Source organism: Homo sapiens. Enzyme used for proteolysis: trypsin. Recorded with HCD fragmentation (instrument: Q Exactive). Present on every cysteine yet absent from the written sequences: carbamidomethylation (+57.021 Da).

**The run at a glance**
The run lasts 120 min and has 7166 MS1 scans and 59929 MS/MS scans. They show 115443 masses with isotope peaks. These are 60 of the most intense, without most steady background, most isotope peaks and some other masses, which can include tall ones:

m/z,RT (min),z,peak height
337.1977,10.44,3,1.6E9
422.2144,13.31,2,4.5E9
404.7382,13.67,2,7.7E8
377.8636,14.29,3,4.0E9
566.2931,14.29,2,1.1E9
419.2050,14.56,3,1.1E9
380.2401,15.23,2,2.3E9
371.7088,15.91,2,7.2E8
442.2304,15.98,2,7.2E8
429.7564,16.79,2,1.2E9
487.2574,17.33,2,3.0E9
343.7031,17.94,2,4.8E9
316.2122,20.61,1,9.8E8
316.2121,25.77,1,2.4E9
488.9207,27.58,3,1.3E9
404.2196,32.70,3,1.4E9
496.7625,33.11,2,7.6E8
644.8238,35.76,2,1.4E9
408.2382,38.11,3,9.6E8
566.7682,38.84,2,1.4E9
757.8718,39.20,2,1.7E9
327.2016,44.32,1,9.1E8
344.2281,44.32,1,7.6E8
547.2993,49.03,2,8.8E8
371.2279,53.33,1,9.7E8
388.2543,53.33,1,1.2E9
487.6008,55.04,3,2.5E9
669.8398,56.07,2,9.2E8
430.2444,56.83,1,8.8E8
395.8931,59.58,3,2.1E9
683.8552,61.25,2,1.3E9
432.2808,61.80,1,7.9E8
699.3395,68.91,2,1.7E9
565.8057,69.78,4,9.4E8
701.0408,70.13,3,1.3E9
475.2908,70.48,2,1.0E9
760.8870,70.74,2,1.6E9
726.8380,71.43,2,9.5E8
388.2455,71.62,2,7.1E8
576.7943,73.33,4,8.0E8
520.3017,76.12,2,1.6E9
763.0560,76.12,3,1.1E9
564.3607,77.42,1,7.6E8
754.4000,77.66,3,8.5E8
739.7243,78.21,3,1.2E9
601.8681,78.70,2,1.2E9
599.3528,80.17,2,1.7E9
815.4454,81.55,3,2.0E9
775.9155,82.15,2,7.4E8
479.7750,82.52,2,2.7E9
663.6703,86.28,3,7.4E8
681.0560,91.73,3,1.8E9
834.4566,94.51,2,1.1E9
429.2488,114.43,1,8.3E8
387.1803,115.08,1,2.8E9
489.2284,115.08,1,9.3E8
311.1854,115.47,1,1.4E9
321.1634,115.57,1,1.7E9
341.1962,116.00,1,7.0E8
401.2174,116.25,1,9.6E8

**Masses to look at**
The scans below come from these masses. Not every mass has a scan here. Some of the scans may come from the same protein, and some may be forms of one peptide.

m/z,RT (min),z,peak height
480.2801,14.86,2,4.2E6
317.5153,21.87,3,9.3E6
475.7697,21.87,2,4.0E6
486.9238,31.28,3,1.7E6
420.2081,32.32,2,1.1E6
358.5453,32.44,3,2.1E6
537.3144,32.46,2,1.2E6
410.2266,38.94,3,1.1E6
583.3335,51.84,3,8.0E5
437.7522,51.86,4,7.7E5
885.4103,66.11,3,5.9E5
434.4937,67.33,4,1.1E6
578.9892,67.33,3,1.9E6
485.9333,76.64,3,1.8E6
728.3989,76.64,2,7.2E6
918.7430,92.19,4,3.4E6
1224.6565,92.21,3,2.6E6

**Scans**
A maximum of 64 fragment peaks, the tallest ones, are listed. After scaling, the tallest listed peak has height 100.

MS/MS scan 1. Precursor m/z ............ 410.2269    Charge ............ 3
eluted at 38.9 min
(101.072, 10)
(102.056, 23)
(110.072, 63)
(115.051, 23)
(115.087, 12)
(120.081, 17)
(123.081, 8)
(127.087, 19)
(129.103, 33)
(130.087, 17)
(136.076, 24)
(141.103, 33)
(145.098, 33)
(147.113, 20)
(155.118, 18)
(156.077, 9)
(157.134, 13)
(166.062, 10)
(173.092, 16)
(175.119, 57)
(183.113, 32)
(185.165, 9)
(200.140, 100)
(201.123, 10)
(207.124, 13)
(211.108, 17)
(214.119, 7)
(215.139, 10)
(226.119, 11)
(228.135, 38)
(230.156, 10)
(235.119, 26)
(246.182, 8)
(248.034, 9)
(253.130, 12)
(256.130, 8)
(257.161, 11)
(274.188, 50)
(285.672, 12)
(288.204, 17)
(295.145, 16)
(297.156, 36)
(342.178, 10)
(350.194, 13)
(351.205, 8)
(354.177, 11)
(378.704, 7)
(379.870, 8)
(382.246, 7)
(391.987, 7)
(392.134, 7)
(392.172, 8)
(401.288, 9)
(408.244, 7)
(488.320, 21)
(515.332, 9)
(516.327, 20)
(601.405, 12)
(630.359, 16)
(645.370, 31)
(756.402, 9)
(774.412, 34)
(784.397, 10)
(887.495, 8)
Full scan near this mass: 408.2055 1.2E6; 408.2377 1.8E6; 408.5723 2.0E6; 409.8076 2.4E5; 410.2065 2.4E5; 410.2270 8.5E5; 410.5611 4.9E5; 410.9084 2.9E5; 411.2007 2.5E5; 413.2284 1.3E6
Assignments: 175.119 is y1 +R | 274.188 is y2 +V | 516.327 is y3 +K(+114.04) | 645.370 is y4 +E | 774.412 is y5 +E | 887.495 is y6 +L | 228.135 is b2 +NL | 342.178 is b3 +N | 257.161 is y2-NH3 | 756.402 is y5-H2O | 378.704 is y5-H2O(2+) | 211.108 is b2-NH3 | 200.140 is a2 | 102.056 is immonium E
Candidates:
- NLNLEEK(+114.04)VR [very strong, 99%]
Protein: Dynactin subunit 1 (DCTN1, Q14203)

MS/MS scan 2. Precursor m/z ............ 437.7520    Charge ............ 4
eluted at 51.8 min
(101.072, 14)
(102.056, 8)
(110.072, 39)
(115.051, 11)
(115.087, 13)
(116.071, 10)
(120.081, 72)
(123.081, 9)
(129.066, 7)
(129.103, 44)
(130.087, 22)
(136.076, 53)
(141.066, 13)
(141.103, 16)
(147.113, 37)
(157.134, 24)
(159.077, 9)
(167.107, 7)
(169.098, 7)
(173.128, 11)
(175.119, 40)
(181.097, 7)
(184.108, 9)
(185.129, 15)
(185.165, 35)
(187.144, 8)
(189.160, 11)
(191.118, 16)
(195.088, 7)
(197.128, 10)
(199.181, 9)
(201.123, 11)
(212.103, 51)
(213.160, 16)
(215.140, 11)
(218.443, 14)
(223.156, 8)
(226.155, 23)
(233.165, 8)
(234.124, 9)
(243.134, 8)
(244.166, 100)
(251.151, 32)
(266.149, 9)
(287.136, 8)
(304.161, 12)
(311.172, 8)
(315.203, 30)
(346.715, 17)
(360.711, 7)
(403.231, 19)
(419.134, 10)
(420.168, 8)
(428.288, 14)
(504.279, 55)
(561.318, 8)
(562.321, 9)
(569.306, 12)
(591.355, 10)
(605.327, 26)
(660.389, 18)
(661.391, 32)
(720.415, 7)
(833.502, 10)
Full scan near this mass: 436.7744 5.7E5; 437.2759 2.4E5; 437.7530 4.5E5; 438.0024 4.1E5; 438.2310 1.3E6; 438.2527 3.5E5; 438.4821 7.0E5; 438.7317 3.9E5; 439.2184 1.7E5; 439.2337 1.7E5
Assignments: 175.119 is y1 +R | 304.161 is y2 +E | 403.231 is y3 +V | 504.279 is y4 +T | 605.327 is y5 +T | 251.151 is b2 +LH | 720.415 is b5 +NK(+114.04)L | 360.711 is b5(2+) | 833.502 is b6 +L | 287.136 is y2-NH3 | 223.156 is a2 | 311.172 is internal PNV | 102.056 is immonium E | 110.072 is immonium H
Candidates:
- LHNK(+114.04)LLPNVTTVER [very strong, 99%]
Protein: Inactive glutathione hydrolase 2 (GGT2P, P36268) (or a close relative)

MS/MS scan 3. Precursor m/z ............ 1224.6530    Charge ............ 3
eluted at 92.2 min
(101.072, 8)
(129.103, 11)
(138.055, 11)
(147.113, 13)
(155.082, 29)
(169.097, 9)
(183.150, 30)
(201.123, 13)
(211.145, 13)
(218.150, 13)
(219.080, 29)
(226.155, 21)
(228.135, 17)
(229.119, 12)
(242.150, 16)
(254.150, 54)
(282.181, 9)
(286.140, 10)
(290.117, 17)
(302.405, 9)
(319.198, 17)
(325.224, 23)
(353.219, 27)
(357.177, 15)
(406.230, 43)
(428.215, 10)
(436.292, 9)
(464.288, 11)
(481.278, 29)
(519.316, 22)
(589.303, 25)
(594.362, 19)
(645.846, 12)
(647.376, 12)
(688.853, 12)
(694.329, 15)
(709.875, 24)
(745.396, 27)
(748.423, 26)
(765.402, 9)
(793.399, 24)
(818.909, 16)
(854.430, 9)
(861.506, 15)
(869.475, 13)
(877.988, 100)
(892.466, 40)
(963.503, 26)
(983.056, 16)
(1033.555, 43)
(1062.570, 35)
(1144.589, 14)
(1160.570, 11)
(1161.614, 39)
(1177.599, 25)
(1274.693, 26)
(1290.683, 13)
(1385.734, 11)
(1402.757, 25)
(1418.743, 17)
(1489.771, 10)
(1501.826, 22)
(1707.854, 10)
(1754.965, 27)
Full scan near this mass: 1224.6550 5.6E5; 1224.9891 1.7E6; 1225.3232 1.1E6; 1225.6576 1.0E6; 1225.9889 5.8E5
Assignments: 147.113 is y1 +K | 218.150 is y2 +A | 319.198 is y3 +T | 406.230 is y4 +S | 519.316 is y5 +L | 647.376 is y6 +Q | 748.423 is y7 +T | 861.506 is y8 +I | 1033.555 is y10 +GD | 1161.614 is y11 +Q | 1274.693 is y12 +I | 1402.757 is y13 +Q | 1501.826 is y14 +V | 1754.965 is y17 +PGV | 877.988 is y17(2+) | 983.056 is y19(2+) +PL | 228.135 is b3 +IGG | 694.329 is b8 | 793.399 is b9 +V | 892.466 is b10 +V | 963.503 is b11 +A | 1062.570 is b12 +V | 1177.599 is b13 +D | 589.303 is b13(2+) | 1290.683 is b14 +L | 645.846 is b14(2+) | 1418.743 is b15 +Q | 709.875 is b15(2+) | 1489.771 is b16 +A | 745.396 is b16(2+) | 818.909 is b17(2+) +M(+15.99) | 1707.854 is b18 +A | 854.430 is b18(2+) | 129.103 is y1-H2O | 201.123 is y2-NH3 | 1144.589 is y11-NH3 | 1385.734 is y13-NH3 | 869.475 is y17-NH3(2+) | 1160.570 is b13-NH3 | 765.402 is a9 | 155.082 is internal PG | 169.097 is internal AP | 183.150 is internal PL-CO | 211.145 is internal PL | 219.080 is internal AM(+15.99) | 229.119 is internal DL | 242.150 is internal LQ | 254.150 is internal PGV | 282.181 is internal APL | 286.140 is internal AVD | 290.117 is internal AM(+15.99)A | 353.219 is internal PGVV | 357.177 is internal DLQ | 428.215 is internal DLQA | 464.288 is internal PLPGV | 481.278 is internal PGVVQ | 594.362 is internal PGVVQI | 101.072 is immonium Q
Candidates:
- IGGQGSGHVVAVDLQAM(+15.99)APLPGVVQIQGDITQLSTAK [very strong, 99%]
Protein: tRNA (cytidine(32)/guanosine(34)-2'-O)-methyltransferase (FTSJ1, Q9UET6)

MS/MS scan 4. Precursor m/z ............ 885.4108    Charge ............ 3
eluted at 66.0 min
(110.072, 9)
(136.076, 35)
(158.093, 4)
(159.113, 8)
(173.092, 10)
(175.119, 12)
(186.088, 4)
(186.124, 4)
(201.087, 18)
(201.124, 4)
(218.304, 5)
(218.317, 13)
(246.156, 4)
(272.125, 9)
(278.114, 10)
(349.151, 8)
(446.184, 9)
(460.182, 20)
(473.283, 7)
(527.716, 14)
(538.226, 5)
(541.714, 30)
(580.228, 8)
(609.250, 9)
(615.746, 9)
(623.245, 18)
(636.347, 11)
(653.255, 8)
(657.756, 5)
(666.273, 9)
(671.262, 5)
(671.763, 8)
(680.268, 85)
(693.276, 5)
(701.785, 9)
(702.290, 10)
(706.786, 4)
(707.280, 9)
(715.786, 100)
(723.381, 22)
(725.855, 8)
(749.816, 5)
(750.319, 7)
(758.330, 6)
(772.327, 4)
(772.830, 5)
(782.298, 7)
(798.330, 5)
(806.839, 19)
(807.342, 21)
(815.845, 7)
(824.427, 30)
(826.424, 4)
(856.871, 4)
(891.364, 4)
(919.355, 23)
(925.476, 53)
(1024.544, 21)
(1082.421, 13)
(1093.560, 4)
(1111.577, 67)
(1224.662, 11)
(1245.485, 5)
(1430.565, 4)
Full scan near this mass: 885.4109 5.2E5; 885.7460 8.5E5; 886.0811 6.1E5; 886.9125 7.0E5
Assignments: 175.119 is y1 +R | 246.156 is y2 +A | 473.283 is y4 +NL | 636.347 is y5 +Y | 723.381 is y6 +S | 824.427 is y7 +T | 925.476 is y8 +T | 1024.544 is y9 +V | 1111.577 is y10 +S | 1224.662 is y11 +I | 201.087 is b2 +AE | 272.125 is b3 +A | 538.226 is b5 +EH | 653.255 is b6 +D | 782.298 is b7 +E | 919.355 is b8 +H | 460.182 is b8(2+) | 1082.421 is b9 +Y | 541.714 is b9(2+) | 1245.485 is b10 +Y | 623.245 is b10(2+) | 680.268 is b11(2+) +N | 1430.565 is b12 +A | 715.786 is b12(2+) | 772.327 is b13(2+) +I | 815.845 is b14(2+) +S | 158.093 is y1-NH3 | 1093.560 is y10-H2O | 671.262 is b11-H2O(2+) | 706.786 is b12-H2O(2+) | 707.280 is b12-NH3(2+) | 806.839 is b14-H2O(2+) | 856.871 is b15-NH3(2+) | 173.092 is a2 | 891.364 is a8 | 186.088 is internal NA | 201.124 is internal IS | 278.114 is internal YN | 349.151 is internal YNA | 110.072 is immonium H | 136.076 is immonium Y | 671.763 is b11-H2O(2+) iso1 | 772.830 is b13(2+) iso1 | 807.342 is b14-H2O(2+) iso1
Candidates:
- AEAEHDEHYYNAISVTTSYNLAR [very strong, 99%]
Protein: RNA polymerase-associated protein CTR9 homolog (CTR9, Q6PD62)

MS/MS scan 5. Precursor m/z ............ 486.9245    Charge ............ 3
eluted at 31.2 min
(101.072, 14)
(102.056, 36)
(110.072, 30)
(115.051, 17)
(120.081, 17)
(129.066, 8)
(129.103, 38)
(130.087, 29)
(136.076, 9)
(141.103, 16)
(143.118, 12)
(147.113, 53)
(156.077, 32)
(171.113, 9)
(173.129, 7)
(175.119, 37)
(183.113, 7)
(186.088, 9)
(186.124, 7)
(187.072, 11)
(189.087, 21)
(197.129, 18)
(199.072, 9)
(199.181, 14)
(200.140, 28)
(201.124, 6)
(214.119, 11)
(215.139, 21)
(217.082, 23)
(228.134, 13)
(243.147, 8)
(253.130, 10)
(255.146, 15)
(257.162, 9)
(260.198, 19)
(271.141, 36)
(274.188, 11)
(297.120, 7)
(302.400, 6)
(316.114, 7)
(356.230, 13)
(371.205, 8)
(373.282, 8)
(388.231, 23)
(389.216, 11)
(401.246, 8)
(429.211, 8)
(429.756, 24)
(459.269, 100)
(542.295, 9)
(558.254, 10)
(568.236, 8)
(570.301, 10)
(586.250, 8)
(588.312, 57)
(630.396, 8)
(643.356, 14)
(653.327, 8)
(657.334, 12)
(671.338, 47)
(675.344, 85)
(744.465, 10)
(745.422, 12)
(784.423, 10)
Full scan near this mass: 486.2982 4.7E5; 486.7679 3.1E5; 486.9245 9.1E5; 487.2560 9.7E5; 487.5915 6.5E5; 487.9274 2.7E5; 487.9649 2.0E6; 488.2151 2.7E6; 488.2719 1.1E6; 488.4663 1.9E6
Assignments: 175.119 is y1 +R | 274.188 is y2 +V | 388.231 is y3 +N | 459.269 is y4 +A | 588.312 is y5 +E | 675.344 is y6 +S | 356.230 is b2 +IK(+114.04) | 542.295 is b4 +GE | 671.338 is b5 +E | 784.423 is b6 +L | 257.162 is y2-NH3 | 371.205 is y3-NH3 | 570.301 is y5-H2O | 657.334 is y6-H2O | 653.327 is b5-H2O | 316.114 is internal GEE | 429.211 is internal K(+114.04)GE | 558.254 is internal K(+114.04)GEE | 102.056 is immonium E
Candidates:
- IK(+114.04)GEELSEANVR [very strong, 99%]
Protein: Dynactin subunit 1 (DCTN1, Q14203)

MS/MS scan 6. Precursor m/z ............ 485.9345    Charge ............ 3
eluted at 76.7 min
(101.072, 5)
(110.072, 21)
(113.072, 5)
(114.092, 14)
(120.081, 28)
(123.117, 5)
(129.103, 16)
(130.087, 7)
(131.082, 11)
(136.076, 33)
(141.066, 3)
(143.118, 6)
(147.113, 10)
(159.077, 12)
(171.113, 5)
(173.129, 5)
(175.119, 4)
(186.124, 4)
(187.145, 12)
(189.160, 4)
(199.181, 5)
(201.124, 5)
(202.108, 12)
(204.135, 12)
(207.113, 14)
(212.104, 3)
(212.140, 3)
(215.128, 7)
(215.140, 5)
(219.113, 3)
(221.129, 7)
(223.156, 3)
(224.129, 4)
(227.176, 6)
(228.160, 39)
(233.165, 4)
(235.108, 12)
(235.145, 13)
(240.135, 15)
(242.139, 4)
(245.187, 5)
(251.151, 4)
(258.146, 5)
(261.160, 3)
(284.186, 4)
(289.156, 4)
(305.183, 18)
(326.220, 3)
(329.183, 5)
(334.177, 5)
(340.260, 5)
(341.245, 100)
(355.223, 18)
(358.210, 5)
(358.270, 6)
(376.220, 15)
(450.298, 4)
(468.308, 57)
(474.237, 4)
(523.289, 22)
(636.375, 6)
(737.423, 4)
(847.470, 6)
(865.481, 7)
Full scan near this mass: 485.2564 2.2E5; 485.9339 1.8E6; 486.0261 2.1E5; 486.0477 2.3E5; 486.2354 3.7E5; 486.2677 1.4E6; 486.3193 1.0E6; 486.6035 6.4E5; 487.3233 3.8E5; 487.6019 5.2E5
Assignments: 147.113 is y1 +K | 204.135 is y2 +G | 305.183 is y3 +T | 376.220 is y4 +A | 523.289 is y5 +F | 636.375 is y6 +L | 737.423 is y7 +T | 865.481 is y9 +GA | 159.077 is b2 +GT | 258.146 is b3 +V | 329.183 is b4 +A | 129.103 is y1-H2O | 130.087 is y1-NH3 | 186.124 is y2-H2O | 358.210 is y4-H2O | 847.470 is y9-H2O | 141.066 is b2-H2O | 240.135 is b3-H2O | 474.237 is b5-H2O | 131.082 is a2 | 334.177 is internal VAY | 120.081 is immonium F | 136.076 is immonium Y
Candidates:
- GTVAYVGATLFATGK [very strong, 99%]
Protein: Dynactin subunit 1 (DCTN1, Q14203)

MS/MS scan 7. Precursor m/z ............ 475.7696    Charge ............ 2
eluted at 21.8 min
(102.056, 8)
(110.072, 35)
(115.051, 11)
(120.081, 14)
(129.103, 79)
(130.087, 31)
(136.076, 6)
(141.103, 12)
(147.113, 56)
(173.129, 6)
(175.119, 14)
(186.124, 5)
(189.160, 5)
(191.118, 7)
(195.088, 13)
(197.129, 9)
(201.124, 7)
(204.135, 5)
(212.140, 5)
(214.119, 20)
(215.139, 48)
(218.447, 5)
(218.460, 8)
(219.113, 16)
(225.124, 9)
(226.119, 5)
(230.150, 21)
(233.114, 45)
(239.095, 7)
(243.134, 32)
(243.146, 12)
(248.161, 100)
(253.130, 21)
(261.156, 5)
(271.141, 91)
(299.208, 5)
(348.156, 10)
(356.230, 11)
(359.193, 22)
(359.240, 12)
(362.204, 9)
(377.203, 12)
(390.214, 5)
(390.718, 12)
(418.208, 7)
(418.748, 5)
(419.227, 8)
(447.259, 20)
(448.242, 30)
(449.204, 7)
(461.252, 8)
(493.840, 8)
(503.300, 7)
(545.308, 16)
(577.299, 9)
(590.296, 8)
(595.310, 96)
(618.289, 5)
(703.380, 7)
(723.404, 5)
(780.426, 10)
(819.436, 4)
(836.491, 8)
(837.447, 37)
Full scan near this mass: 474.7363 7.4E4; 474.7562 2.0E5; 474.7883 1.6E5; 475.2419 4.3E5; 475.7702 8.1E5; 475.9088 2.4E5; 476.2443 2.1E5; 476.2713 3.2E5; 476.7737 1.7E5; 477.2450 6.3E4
Assignments: 147.113 is y1 +K | 248.161 is y2 +T | 377.203 is y3 +E | 448.242 is y4 +A | 595.310 is y5 +F | 837.447 is y6 +K(+114.04) | 419.227 is y6(2+) | 356.230 is b2 +IK(+114.04) | 503.300 is b3 +F | 703.380 is b5 +AE | 129.103 is y1-H2O | 130.087 is y1-NH3 | 230.150 is y2-H2O | 359.193 is y3-H2O | 577.299 is y5-H2O | 819.436 is y6-H2O | 348.156 is internal FAE | 449.204 is internal FAET | 461.252 is internal K(+114.04)FA | 590.296 is internal K(+114.04)FAE | 102.056 is immonium E | 120.081 is immonium F
Candidates:
- IK(+114.04)FAETK [very strong, 99%]
Protein: Dynactin subunit 1 (DCTN1, Q14203)

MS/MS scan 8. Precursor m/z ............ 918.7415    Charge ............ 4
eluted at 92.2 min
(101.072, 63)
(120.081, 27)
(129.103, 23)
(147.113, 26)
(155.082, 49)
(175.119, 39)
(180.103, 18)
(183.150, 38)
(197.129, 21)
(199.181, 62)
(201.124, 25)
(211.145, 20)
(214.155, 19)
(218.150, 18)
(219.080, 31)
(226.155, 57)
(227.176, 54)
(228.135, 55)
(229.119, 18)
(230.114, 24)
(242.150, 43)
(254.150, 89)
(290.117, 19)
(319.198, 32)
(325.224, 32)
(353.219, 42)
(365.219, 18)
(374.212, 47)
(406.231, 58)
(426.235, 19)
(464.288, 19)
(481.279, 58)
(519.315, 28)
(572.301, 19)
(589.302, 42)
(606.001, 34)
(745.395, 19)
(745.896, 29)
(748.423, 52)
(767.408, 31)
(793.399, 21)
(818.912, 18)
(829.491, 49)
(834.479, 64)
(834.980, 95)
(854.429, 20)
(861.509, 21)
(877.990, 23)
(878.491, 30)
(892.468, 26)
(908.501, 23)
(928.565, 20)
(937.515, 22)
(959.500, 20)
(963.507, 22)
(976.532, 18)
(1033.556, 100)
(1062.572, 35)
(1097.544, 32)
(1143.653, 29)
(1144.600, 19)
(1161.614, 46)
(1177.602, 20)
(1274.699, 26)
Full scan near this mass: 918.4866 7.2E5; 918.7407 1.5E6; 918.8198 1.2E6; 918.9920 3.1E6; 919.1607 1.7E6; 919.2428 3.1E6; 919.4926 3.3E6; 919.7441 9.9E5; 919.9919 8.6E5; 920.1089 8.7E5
Same neutral mass as scan 3, in a different charge state and at about the same time. Recurring here: scan 3's y4, y5, y7, y8, y10, y11, y12 and y17(2+).
Assignments: 147.113 is y1 +K | 218.150 is y2 +A | 319.198 is y3 +T | 406.231 is y4 +S | 519.315 is y5 +L | 748.423 is y7 +TQ | 861.509 is y8 +I | 976.532 is y9 +D | 1033.556 is y10 +G | 1161.614 is y11 +Q | 1274.699 is y12 +I | 877.990 is y17(2+) | 228.135 is b3 +IGG | 793.399 is b9 | 892.468 is b10 +V | 963.507 is b11 +A | 1062.572 is b12 +V | 1177.602 is b13 +D | 589.302 is b13(2+) | 745.395 is b16(2+) +LQA | 818.912 is b17(2+) +M(+15.99) | 854.429 is b18(2+) +A | 959.500 is b20(2+) +PL | 129.103 is y1-H2O | 201.124 is y2-NH3 | 572.301 is y11-H2O(2+) | 254.150 is internal PGV | 290.117 is internal AM(+15.99)A | 353.219 is internal PGVV | 365.219 is internal PLPG | 464.288 is internal PLPGV | 481.279 is internal PGVVQ | 101.072 is immonium Q | 745.896 is b16(2+) iso1 | 878.491 is y17(2+) iso1
Candidates:
- IGGQGSGHVVAVDLQAM(+15.99)APLPGVVQIQGDITQLSTAK [very strong, 99%]
Protein: tRNA (cytidine(32)/guanosine(34)-2'-O)-methyltransferase (FTSJ1, Q9UET6)

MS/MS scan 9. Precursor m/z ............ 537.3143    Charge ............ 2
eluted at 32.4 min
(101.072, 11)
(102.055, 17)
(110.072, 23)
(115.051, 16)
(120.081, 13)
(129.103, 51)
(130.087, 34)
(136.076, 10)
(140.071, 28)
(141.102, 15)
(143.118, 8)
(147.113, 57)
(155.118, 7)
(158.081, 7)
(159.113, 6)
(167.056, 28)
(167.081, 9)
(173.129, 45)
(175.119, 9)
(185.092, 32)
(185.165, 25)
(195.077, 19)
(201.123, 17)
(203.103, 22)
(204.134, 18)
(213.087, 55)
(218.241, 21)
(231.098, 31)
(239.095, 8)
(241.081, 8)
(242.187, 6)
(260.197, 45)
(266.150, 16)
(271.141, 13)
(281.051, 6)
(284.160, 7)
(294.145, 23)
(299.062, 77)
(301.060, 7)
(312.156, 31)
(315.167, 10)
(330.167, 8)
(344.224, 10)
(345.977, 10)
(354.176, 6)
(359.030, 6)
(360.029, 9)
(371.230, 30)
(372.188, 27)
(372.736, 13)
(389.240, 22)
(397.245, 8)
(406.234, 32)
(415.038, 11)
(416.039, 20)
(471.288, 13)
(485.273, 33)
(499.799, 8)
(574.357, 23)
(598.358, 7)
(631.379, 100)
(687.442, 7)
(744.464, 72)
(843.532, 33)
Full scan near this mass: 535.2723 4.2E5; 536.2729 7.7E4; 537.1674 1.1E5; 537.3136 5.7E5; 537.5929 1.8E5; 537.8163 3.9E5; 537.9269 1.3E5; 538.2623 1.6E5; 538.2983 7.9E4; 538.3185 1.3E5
Assignments: 147.113 is y1 +K | 260.197 is y2 +L | 389.240 is y3 +E | 631.379 is y4 +K(+114.04) | 744.464 is y5 +I | 372.736 is y5(2+) | 843.532 is y6 +V | 231.098 is b2 +ET | 330.167 is b3 +V | 129.103 is y1-H2O | 130.087 is y1-NH3 | 242.187 is y2-H2O | 371.230 is y3-H2O | 213.087 is b2-H2O | 312.156 is b3-H2O | 102.055 is a1 | 203.103 is a2 | 173.129 is internal TV-CO | 201.123 is internal TV | 354.176 is internal K(+114.04)E-H2O | 372.188 is internal K(+114.04)E | 485.273 is internal IK(+114.04)E | 598.358 is internal IK(+114.04)EL
Candidates:
- ETVIK(+114.04)ELK [very strong, 99%]
Protein: Dynactin subunit 1 (DCTN1, Q14203)

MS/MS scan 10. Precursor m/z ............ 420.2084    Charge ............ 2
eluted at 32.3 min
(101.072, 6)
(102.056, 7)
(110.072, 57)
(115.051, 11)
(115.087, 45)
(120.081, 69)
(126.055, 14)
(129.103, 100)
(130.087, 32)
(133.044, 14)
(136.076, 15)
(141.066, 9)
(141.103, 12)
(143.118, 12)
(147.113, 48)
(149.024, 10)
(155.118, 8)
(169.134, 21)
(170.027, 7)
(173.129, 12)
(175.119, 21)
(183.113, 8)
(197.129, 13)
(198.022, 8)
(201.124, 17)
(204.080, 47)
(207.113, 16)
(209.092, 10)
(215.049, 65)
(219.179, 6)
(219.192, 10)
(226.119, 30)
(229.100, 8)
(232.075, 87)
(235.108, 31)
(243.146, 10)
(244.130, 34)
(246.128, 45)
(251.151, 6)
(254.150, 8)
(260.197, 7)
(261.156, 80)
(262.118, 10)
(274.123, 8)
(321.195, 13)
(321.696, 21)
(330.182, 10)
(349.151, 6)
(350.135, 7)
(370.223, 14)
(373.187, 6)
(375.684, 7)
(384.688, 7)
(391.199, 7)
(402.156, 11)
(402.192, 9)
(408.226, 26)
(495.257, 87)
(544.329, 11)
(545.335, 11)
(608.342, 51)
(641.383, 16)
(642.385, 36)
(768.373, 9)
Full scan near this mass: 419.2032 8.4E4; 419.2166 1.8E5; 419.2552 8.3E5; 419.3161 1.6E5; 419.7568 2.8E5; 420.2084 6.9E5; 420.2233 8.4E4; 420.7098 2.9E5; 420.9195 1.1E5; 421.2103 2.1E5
Assignments: 147.113 is y1 +K | 261.156 is y2 +N | 408.226 is y3 +F | 495.257 is y4 +S | 608.342 is y5 +I | 768.373 is y6 +C | 384.688 is y6(2+) | 232.075 is b2 +AC | 129.103 is y1-H2O | 130.087 is y1-NH3 | 243.146 is y2-H2O | 244.130 is y2-NH3 | 391.199 is y3-NH3 | 375.684 is y6-H2O(2+) | 204.080 is a2 | 173.129 is internal IS-CO | 183.113 is internal IS-H2O | 201.124 is internal IS | 207.113 is internal SF-CO | 235.108 is internal SF | 246.128 is internal CI-CO | 262.118 is internal FN | 274.123 is internal CI | 349.151 is internal SFN | 120.081 is immonium F | 133.044 is immonium C(cam)
Candidates:
- ACISFNK [very strong, 99%]
Protein: RNA polymerase-associated protein CTR9 homolog (CTR9, Q6PD62)

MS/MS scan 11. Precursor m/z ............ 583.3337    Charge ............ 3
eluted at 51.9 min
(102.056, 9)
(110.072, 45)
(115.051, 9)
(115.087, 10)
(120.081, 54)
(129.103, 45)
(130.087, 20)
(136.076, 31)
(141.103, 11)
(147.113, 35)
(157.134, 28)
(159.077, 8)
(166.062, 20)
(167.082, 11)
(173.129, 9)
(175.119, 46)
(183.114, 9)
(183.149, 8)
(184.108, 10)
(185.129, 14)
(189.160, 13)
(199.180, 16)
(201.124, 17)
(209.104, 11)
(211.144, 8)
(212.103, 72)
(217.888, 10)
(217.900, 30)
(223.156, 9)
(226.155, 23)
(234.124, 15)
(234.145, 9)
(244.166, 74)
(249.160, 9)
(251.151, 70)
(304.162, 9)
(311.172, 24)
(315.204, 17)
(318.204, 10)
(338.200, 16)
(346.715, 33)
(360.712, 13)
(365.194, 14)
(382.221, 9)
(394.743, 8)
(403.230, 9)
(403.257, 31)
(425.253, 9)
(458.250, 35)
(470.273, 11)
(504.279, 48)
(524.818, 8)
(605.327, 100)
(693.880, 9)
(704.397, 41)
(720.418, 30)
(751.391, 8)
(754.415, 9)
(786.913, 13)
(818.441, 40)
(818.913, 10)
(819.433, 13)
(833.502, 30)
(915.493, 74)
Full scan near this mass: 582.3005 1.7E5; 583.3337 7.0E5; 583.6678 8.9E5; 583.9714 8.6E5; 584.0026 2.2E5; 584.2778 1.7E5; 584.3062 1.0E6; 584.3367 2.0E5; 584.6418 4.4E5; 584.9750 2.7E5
Same neutral mass as scan 2, at another charge and at about the same time. The peaks in common include that scan's b5, b5(2+), b6, y1, y2, y3, y4 and y5.
Assignments: 175.119 is y1 +R | 304.162 is y2 +E | 403.230 is y3 +V | 504.279 is y4 +T | 605.327 is y5 +T | 704.397 is y6 +V | 818.441 is y7 +N | 915.493 is y8 +P | 458.250 is y8(2+) | 251.151 is b2 +LH | 365.194 is b3 +N | 720.418 is b5 +K(+114.04)L | 360.712 is b5(2+) | 833.502 is b6 +L | 223.156 is a2 | 173.129 is internal VT-CO | 183.114 is internal VT-H2O | 183.149 is internal LP-CO | 184.108 is internal PN-CO | 201.124 is internal VT | 211.144 is internal LP | 212.103 is internal PN | 311.172 is internal PNV | 470.273 is internal NK(+114.04)L | 102.056 is immonium E | 110.072 is immonium H
Candidates:
- LHNK(+114.04)LLPNVTTVER [very strong, 99%]
Protein: Inactive glutathione hydrolase 2 (GGT2P, P36268) (or a close relative)

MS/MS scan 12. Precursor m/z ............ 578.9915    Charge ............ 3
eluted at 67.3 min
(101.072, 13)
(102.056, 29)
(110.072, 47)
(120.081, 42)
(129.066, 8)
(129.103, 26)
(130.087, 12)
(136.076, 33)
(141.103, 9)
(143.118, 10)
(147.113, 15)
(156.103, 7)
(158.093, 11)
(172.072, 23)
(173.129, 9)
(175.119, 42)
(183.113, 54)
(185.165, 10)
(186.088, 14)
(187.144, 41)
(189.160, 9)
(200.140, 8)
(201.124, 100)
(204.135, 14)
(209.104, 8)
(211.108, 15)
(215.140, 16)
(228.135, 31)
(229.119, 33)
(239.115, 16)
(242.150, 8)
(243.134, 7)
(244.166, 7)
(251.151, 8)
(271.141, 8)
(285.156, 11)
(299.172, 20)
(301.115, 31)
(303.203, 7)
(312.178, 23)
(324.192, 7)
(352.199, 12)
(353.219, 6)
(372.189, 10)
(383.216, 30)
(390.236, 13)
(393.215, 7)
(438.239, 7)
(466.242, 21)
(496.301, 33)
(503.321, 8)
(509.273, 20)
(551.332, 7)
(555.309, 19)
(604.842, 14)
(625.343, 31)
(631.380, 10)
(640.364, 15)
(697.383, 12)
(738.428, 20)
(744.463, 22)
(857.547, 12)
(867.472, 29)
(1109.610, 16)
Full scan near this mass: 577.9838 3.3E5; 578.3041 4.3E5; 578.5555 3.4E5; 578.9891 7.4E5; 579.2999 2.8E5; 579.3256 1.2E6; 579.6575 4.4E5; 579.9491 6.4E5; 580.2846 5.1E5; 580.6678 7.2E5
Assignments: 175.119 is y1 +R | 312.178 is y2 +H | 383.216 is y3 +A | 496.301 is y4 +L | 625.343 is y5 +E | 738.428 is y6 +L | 867.472 is y7 +E | 1109.610 is y8 +K(+114.04) | 555.309 is y8(2+) | 604.842 is y9(2+) +V | 640.364 is y10(2+) +A | 697.383 is y11(2+) +N | 229.119 is b2 +EV | 158.093 is y1-NH3 | 211.108 is b2-H2O | 324.192 is b3-H2O | 438.239 is b4-H2O | 509.273 is b5-H2O | 102.056 is a1 | 201.124 is a2 | 186.088 is internal NA | 200.140 is internal LN-CO | 209.104 is internal AH | 215.140 is internal EL-CO | 228.135 is internal LN | 243.134 is internal EL | 285.156 is internal NAV | 299.172 is internal LNA | 372.189 is internal K(+114.04)E | 110.072 is immonium H
Candidates:
- EVLNAVK(+114.04)ELELAHR [very strong, 99%]
Protein: RNA polymerase-associated protein CTR9 homolog (CTR9, Q6PD62)

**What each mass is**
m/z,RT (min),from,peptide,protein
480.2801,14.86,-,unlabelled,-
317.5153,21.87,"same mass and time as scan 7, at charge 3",IK(+114.04)FAETK,DCTN1
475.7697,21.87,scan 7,IK(+114.04)FAETK,DCTN1
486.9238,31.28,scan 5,IK(+114.04)GEELSEANVR,DCTN1
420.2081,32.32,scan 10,ACISFNK,CTR9
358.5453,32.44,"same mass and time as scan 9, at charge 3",ETVIK(+114.04)ELK,DCTN1
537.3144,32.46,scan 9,ETVIK(+114.04)ELK,DCTN1
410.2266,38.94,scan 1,NLNLEEK(+114.04)VR,DCTN1
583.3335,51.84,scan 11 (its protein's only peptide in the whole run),LHNK(+114.04)LLPNVTTVER,GGT2P (or a close relative) (rests on one peptide)
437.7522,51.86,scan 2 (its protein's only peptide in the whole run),LHNK(+114.04)LLPNVTTVER,GGT2P (or a close relative) (rests on one peptide)
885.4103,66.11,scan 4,AEAEHDEHYYNAISVTTSYNLAR,CTR9
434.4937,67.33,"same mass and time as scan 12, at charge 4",EVLNAVK(+114.04)ELELAHR,CTR9
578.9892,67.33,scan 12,EVLNAVK(+114.04)ELELAHR,CTR9
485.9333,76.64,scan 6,GTVAYVGATLFATGK,DCTN1
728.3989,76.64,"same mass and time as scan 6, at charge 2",GTVAYVGATLFATGK,DCTN1
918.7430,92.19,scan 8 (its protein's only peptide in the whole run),IGGQGSGHVVAVDLQAM(+15.99)APLPGVVQIQGDITQLSTAK,FTSJ1 (rests on one peptide)
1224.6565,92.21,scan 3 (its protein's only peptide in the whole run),IGGQGSGHVVAVDLQAM(+15.99)APLPGVVQIQGDITQLSTAK,FTSJ1 (rests on one peptide)

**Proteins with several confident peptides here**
- Scans 1, 5, 6, 7 and 9: 5 peptides of Dynactin subunit 1 (DCTN1, Q14203). These scans cover residues 42-56, 447-455, 557-563, 949-956 and 961-972 of its 1278 residues.
- Scans 4, 10 and 12: 3 peptides of RNA polymerase-associated protein CTR9 homolog (CTR9, Q6PD62). These scans cover residues 170-176, 483-505 and 778-791 of its 1173 residues.